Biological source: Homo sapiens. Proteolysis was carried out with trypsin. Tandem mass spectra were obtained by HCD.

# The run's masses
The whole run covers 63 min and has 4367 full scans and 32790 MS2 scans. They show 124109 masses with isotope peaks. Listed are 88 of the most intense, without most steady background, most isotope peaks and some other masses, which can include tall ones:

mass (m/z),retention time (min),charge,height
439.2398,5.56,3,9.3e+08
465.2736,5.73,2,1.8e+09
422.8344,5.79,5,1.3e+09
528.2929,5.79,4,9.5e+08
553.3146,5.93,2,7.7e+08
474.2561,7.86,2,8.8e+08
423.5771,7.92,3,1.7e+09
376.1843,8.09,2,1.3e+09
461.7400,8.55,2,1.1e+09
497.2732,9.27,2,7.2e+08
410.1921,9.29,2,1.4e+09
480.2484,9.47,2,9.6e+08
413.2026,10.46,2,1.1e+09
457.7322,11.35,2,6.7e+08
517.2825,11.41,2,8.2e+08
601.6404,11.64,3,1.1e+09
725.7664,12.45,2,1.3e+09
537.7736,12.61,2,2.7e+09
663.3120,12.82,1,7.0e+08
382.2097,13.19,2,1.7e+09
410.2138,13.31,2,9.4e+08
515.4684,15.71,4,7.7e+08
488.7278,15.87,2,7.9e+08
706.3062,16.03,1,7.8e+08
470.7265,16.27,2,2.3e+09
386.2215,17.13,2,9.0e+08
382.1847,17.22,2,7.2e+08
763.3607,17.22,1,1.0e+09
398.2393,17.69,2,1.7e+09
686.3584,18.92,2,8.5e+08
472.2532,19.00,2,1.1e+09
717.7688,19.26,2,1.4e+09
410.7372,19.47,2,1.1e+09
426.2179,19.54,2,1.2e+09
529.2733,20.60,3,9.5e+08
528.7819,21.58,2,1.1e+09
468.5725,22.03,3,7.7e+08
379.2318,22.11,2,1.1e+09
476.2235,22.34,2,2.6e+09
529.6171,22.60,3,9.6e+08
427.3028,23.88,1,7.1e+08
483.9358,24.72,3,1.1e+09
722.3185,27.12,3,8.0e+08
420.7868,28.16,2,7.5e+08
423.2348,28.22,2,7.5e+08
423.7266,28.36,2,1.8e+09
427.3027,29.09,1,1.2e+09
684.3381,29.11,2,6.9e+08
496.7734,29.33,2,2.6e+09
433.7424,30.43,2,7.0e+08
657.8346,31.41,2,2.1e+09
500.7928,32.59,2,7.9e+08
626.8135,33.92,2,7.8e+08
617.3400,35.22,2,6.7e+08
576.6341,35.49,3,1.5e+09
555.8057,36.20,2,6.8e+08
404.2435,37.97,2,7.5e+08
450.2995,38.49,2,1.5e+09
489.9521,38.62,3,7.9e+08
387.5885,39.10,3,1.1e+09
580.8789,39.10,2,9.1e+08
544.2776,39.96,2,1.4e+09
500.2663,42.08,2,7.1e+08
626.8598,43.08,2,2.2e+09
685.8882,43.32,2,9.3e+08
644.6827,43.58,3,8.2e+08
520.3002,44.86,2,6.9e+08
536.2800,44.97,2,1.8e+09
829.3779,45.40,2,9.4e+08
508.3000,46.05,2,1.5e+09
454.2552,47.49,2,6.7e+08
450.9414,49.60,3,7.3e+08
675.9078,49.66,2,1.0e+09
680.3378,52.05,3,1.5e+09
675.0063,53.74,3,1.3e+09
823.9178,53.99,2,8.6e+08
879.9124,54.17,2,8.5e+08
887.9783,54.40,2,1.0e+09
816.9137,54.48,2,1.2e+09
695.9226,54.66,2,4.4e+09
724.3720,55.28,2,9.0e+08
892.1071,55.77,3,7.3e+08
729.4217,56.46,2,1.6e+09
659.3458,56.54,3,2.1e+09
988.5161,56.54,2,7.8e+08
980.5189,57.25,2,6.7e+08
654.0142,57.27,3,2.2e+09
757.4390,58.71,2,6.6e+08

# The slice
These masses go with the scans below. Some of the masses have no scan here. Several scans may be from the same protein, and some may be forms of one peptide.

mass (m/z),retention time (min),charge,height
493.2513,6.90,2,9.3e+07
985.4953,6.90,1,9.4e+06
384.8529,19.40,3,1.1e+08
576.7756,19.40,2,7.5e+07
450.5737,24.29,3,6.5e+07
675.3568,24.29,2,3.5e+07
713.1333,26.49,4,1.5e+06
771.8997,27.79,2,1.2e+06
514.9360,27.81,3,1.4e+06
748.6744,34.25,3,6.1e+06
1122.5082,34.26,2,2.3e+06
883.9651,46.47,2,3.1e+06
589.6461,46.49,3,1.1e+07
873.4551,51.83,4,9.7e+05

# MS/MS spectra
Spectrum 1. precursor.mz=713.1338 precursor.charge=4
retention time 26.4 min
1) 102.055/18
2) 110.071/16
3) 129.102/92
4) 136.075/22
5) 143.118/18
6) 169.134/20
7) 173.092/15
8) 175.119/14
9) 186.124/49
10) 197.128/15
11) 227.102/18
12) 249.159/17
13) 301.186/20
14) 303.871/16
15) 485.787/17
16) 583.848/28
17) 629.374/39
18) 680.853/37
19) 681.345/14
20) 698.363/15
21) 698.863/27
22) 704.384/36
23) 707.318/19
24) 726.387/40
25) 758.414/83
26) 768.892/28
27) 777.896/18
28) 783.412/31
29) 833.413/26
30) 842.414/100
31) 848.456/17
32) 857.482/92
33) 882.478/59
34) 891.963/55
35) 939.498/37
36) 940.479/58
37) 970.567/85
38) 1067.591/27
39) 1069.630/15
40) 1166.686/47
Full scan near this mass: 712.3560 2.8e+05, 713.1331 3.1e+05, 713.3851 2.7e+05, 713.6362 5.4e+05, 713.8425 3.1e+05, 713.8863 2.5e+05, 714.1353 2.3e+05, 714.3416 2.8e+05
Call: VRAVNAN(+0.98)GVGKPSDTSEPVLVEARPGTK (0.80); VRAVN(+0.98)ANGVGKPSDTSEPVLVEARPGTK (0.05); another sequence or form (0.15)
Matched peaks for the first candidate:
imm E	102.055
y1-18	129.102
internal-PV-28	169.134
internal-GK	186.124
internal-PV	197.128
internal-EP	227.102
y9^2	485.787
y11^2	583.848
y6	629.374
b7	726.387
y7	758.414
b16-18^2	768.892
b16^2	777.896
b8	783.412
b17-18^2	833.413
b17^2	842.414
y8	857.482
b9	882.478
y17^2	891.963
b10	939.498
b19^2	940.479
y9	970.567
b11	1067.591
y10	1069.630
y11	1166.686

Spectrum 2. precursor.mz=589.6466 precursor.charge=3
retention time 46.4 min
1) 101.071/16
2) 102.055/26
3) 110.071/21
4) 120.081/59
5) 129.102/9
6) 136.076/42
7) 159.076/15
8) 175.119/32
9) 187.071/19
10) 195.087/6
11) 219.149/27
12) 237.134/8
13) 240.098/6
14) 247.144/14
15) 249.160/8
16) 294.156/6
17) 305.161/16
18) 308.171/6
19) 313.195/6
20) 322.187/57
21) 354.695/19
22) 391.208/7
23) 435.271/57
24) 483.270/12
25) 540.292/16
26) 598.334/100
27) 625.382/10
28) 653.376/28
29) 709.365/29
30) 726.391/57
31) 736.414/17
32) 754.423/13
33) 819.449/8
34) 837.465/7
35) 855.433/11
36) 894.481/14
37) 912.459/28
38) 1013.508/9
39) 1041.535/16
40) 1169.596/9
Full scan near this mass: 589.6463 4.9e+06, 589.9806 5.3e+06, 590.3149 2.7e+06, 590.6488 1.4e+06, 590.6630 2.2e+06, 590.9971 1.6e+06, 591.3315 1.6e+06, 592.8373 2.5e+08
Call: FVVHGLTTGEQYIFR (0.99)
Matched peaks:
imm Q	101.071
imm E	102.055
imm H	110.071
imm F	120.081
imm Y	136.076
internal-TG	159.076
y1	175.119
internal-GE	187.071
internal-HG	195.087
a2	219.149
internal-VH	237.134
b2	247.144
internal-VHG	294.156
y2-17	305.161
internal-HGL	308.171
y2	322.187
y3	435.271
b4	483.270
b5	540.292
y4	598.334
a6	625.382
b6	653.376
y5-17	709.365
y5	726.391
b7-18	736.414
b7	754.423
b8-18	837.465
y6	855.433
b9-18	894.481
y7	912.459
y8	1013.508
b10	1041.535
b11	1169.596

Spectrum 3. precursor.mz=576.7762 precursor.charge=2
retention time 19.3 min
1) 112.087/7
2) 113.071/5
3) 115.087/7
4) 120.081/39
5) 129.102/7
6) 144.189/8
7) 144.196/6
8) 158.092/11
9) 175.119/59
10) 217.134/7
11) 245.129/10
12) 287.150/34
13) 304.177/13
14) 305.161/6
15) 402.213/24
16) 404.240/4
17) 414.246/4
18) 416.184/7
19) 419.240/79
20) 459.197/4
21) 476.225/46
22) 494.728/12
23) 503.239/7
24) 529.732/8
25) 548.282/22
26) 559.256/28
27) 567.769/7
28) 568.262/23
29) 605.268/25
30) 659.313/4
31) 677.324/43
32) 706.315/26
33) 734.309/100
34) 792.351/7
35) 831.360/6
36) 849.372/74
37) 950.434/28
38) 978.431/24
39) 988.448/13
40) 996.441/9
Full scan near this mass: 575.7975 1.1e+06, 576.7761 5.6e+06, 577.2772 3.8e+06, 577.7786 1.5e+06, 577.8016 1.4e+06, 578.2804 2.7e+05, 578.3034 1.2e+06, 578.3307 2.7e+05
Call: FRGDEEPFR (0.99)
Matched peaks:
imm R-17	112.087
imm F	120.081
y1-17	158.092
y1	175.119
internal-PF-28	217.134
internal-PF	245.129
b2-17	287.150
b2	304.177
y2-17	305.161
y3-17	402.213
b7^2	416.184
y3	419.240
b4-17	459.197
b4	476.225
y8-17^2	494.728
y8^2	503.239
y4	548.282
p-18^2	567.769
p-17^2	568.262
b5	605.268
y5-18	659.313
y5	677.324
a6	706.315
b6	734.309
y6	792.351
b7	831.360
y7	849.372
a8	950.434
b8	978.431
y8-17	988.448

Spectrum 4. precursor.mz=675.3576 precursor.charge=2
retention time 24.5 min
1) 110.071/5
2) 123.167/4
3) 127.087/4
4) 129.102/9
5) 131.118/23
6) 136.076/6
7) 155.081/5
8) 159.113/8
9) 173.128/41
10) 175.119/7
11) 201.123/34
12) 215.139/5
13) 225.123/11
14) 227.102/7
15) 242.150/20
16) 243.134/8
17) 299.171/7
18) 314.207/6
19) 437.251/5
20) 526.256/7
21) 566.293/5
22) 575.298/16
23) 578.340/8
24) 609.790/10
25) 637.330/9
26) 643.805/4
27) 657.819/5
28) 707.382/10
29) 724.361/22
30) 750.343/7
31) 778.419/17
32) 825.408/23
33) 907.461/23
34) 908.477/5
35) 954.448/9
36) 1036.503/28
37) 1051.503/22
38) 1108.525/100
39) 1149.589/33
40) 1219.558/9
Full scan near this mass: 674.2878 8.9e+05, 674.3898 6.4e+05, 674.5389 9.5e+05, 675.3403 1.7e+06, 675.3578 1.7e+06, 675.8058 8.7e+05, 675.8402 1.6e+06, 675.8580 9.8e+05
Call: TVLEEAEFQRK (0.99)
Matched peaks:
y1-18	129.102
a2	173.128
b2	201.123
b3	314.207
y9-18^2	566.293
y9^2	575.298
y4	578.340
y5	707.382
y6	778.419
y7	907.461
y8	1036.503
y9	1149.589

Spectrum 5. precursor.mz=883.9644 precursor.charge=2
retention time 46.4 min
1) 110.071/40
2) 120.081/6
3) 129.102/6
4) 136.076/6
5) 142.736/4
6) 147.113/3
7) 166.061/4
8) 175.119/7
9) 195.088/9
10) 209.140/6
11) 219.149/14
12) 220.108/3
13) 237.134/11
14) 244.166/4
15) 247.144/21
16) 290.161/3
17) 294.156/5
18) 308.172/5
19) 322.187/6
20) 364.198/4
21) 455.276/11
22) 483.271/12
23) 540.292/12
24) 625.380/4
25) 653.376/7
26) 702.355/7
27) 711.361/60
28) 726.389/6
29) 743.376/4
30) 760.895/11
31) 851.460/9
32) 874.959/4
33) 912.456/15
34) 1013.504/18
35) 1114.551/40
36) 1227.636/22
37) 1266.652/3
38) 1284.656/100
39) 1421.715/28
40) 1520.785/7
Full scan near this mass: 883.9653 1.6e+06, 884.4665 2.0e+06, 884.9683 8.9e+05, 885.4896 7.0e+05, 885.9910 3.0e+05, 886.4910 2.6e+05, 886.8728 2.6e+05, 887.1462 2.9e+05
The same neutral mass as scan 2, in a different charge state and at about the same time. Recurring here: that scan's b4, b5, b6, y1, y2, y5, y7 and y8.
Call: FVVHGLTTGEQYIFR (0.99)
Matched peaks:
imm H	110.071
imm F	120.081
imm Y	136.076
y1	175.119
internal-HG	195.088
internal-VH-28	209.140
a2	219.149
internal-VH	237.134
b2	247.144
internal-VHG	294.156
internal-HGL	308.172
y2	322.187
a4	455.276
b4	483.271
b5	540.292
a6	625.380
b6	653.376
y12-18^2	702.355
y12^2	711.361
y5	726.389
y13^2	760.895
p-18^2	874.959
y7	912.456
y8	1013.504
y9	1114.551
y10	1227.636
y11-18	1266.652
y11	1284.656
y12	1421.715
y13	1520.785

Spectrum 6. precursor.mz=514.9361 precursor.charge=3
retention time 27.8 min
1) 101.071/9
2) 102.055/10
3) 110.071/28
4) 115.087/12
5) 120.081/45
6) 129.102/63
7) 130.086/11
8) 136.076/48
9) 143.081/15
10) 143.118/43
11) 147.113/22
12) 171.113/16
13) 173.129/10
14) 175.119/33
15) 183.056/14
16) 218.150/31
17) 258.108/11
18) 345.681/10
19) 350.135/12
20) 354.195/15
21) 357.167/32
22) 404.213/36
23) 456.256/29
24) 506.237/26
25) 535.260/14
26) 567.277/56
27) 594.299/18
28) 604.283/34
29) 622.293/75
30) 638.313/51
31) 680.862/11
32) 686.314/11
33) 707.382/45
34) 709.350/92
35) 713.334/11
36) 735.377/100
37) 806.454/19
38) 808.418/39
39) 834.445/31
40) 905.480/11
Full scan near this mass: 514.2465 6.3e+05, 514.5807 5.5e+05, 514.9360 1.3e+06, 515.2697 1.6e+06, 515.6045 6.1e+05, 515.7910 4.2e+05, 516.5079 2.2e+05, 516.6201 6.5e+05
Call: SRYQSLVAAYGEAK (0.99)
Matched peaks:
imm Q	101.071
imm E	102.055
internal-AA-28	115.087
y1-18	129.102
y1-17	130.086
imm Y	136.076
internal-AA	143.081
internal-VA-28	143.118
y1	147.113
internal-VA	171.113
y2	218.150
internal-GEA	258.108
internal-YGE	350.135
y4	404.213
b4	535.260
y5	567.277
a5	594.299
b5-18	604.283
b5	622.293
y6	638.313
a6	707.382
y7	709.350
b6	735.377
a7	806.454
y8	808.418
b7	834.445
b8	905.480

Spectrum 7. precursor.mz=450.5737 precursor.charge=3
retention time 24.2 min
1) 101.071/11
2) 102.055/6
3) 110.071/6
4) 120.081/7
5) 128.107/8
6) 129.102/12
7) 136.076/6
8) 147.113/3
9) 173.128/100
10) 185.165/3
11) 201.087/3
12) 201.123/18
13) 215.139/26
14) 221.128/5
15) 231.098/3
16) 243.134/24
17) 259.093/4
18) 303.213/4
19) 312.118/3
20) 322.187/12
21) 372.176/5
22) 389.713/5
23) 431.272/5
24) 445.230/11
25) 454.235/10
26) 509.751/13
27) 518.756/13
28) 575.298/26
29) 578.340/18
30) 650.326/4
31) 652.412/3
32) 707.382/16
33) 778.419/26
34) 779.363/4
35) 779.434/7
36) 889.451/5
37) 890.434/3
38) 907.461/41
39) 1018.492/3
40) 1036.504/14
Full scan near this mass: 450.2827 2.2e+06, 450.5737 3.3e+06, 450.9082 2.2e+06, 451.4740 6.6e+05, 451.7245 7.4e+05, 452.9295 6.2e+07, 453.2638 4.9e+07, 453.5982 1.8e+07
Same neutral mass as scan 4, in a different charge state and at about the same time. Shared peaks include that scan's b2, y4, y5, y6, y7, y8 and y9^2.
Call: TVLEEAEFQRK (0.99)
Matched peaks:
imm Q	101.071
imm E	102.055
imm F	120.081
y1-18	129.102
y1	147.113
a2	173.128
internal-EA	201.087
b2	201.123
internal-LE-28	215.139
internal-EE-28	231.098
internal-LE	243.134
internal-EE	259.093
y2	303.213
internal-LEE	372.176
y6^2	389.713
y3	431.272
y7-18^2	445.230
y7^2	454.235
y8-18^2	509.751
y8^2	518.756
y9^2	575.298
y4	578.340
y5	707.382
y6	778.419
y7-18	889.451
y7-17	890.434
y7	907.461
y8-18	1018.492
y8	1036.504

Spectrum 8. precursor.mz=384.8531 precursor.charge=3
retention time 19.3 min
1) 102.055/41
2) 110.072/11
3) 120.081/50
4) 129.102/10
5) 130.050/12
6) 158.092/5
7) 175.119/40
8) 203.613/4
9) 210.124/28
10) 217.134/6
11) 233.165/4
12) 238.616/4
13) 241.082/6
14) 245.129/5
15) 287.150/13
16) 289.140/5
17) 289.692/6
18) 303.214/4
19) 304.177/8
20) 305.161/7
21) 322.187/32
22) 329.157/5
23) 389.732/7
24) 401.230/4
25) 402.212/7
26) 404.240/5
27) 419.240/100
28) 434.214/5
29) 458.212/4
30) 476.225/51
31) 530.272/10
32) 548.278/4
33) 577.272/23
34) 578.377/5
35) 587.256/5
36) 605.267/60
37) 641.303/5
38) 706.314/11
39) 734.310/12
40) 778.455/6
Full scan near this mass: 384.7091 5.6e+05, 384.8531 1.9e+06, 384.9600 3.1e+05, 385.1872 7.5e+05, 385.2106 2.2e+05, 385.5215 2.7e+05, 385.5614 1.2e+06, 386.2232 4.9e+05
Same neutral mass as scan 3, at another charge and at about the same time. Shared peaks include that scan's b2, b4, b5, b6, y1, y3 and y4.
Call: FRGDEEPFR (0.99)
Matched peaks:
imm E	102.055
imm F	120.081
y1-17	158.092
y1	175.119
y3^2	210.124
internal-PF-28	217.134
b4^2	238.616
internal-PF	245.129
b2-17	287.150
b2	304.177
y2-17	305.161
y2	322.187
internal-RGD	329.157
y3-18	401.230
y3-17	402.212
y3	419.240
b4-18	458.212
b4	476.225
y4-18	530.272
y4	548.278
a5	577.272
b5-18	587.256
b5	605.267
a6	706.314
b6	734.310

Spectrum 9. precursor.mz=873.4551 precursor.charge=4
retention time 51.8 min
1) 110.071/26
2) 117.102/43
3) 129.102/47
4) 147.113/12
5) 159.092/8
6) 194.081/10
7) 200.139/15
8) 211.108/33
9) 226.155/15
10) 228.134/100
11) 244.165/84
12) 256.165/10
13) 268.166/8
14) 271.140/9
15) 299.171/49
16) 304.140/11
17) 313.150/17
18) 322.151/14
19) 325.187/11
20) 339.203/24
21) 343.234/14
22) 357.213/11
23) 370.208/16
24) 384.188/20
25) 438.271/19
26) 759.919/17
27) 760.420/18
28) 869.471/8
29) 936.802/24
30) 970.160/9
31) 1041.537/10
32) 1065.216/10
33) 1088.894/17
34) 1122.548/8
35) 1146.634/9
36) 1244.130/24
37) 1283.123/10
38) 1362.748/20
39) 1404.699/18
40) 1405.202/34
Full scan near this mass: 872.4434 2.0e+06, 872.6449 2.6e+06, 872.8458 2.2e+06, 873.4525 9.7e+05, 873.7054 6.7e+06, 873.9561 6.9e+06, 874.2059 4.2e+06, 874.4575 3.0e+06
Call: VQAALTVPSHPYGITLLNC(+57.02)DGHSMTLGWKVPK (0.90)
Matched peaks:
imm H	110.071
y1-18	129.102
y1	147.113
imm W	159.092
a2	200.139
b2-17	211.108
y2-18	226.155
b2	228.134
y2	244.165
internal-AAL	256.165
internal-QAA	271.140
b3	299.171
internal-PSH-18	304.140
internal-PSH	322.151
y3	343.234
internal-AALT	357.213
b4	370.208
y25^3	936.802
y10	1146.634
y22^2	1244.130
y25^2	1404.699
y25^2+i	1405.202

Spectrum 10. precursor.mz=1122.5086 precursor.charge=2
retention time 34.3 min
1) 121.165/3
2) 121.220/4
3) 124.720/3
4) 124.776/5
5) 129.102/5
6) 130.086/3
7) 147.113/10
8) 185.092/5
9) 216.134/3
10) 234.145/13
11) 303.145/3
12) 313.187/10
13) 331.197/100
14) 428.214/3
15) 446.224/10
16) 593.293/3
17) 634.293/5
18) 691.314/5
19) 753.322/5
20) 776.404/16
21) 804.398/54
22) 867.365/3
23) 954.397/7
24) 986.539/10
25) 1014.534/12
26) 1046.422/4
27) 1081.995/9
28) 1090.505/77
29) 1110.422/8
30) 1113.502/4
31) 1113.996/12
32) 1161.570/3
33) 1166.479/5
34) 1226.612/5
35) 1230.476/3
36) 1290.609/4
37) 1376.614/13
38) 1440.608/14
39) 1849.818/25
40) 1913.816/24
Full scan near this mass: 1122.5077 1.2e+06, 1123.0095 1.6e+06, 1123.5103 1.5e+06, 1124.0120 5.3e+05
Call: YREANGLPIM(+15.99)ESNC(+57.02)FDPSK (0.99)
Matched peaks:
y1-18	129.102
y1-17	130.086
y1	147.113
internal-PS	185.092
y2-18	216.134
y2	234.145
b2-17	303.145
y3-18	313.187
y3	331.197
y4-18	428.214
y4	446.224
y5	593.293
b5	634.293
b6	691.314
y6	753.322
a7	776.404
b7	804.398
y7	867.365
y8	954.397
a9	986.539
b9	1014.534
p-64^2	1090.505
p-18^2	1113.502
p-17^2	1113.996
b10	1161.570
y10-64	1166.479
b11-64	1226.612
y10	1230.476
b11	1290.609
y12-64	1376.614
y12	1440.608
b16-64	1849.818
b16	1913.816

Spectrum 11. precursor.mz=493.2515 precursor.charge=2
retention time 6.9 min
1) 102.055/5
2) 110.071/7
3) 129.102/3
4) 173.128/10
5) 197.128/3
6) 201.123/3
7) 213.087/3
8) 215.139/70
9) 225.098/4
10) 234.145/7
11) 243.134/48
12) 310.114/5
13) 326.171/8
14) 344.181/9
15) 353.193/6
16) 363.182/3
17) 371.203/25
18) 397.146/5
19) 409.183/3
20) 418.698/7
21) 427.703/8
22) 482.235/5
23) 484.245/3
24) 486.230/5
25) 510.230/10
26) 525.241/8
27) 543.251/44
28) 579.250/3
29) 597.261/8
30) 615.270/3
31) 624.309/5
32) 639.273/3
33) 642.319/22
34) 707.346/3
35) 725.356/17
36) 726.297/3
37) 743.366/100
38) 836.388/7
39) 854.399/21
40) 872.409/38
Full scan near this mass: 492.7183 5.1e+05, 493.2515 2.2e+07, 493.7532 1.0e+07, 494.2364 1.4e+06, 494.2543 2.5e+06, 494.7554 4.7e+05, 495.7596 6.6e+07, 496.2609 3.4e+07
Call: IETVGDHSK (0.99)
Matched peaks:
imm E	102.055
imm H	110.071
y1-18	129.102
internal-TV-28	173.128
internal-TV	201.123
a2	215.139
internal-HS	225.098
y2	234.145
b2	243.134
internal-GDH	310.114
b3-18	326.171
b3	344.181
y3-18	353.193
y7-18^2	363.182
y3	371.203
internal-GDHS	397.146
internal-VGDH	409.183
y8-18^2	427.703
p-18^2	484.245
y4	486.230
y5-18	525.241
y5	543.251
y6-18	624.309
y6	642.319
y7-18	725.356
y7	743.366
y8-18	854.399
y8	872.409

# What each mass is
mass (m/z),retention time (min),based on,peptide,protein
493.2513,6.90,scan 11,IETVGDHSK,MYOM2
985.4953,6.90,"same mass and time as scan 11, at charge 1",IETVGDHSK,MYOM2
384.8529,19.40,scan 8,FRGDEEPFR,MYOM2
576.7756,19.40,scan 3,FRGDEEPFR,MYOM2
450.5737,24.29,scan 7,TVLEEAEFQRK,MYOM2
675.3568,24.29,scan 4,TVLEEAEFQRK,MYOM2
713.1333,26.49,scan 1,VRAVNAN(+0.98)GVGKPSDTSEPVLVEARPGTK (site uncertain),MYOM2
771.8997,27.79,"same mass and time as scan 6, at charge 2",SRYQSLVAAYGEAK,MYOM2
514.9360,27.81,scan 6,SRYQSLVAAYGEAK,MYOM2
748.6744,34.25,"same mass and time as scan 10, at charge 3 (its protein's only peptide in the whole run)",YREANGLPIM(+15.99)ESNC(+57.02)FDPSK,NDUFB11 (rests on one peptide)
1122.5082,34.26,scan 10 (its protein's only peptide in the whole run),YREANGLPIM(+15.99)ESNC(+57.02)FDPSK,NDUFB11 (rests on one peptide)
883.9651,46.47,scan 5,FVVHGLTTGEQYIFR,MYOM2
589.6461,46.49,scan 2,FVVHGLTTGEQYIFR,MYOM2
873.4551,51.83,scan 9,VQAALTVPSHPYGITLLNC(+57.02)DGHSMTLGWKVPK,MYOM2

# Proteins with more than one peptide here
- Scans 1, 2, 3, 4, 5, 6, 7, 8, 9 and 11: 7 peptides of Myomesin-2 (MYOM2, P54296). These scans cover residues 87-100, 249-257, 669-683, 704-735, 887-914, 958-966 and 1112-1122 of its 1465 residues.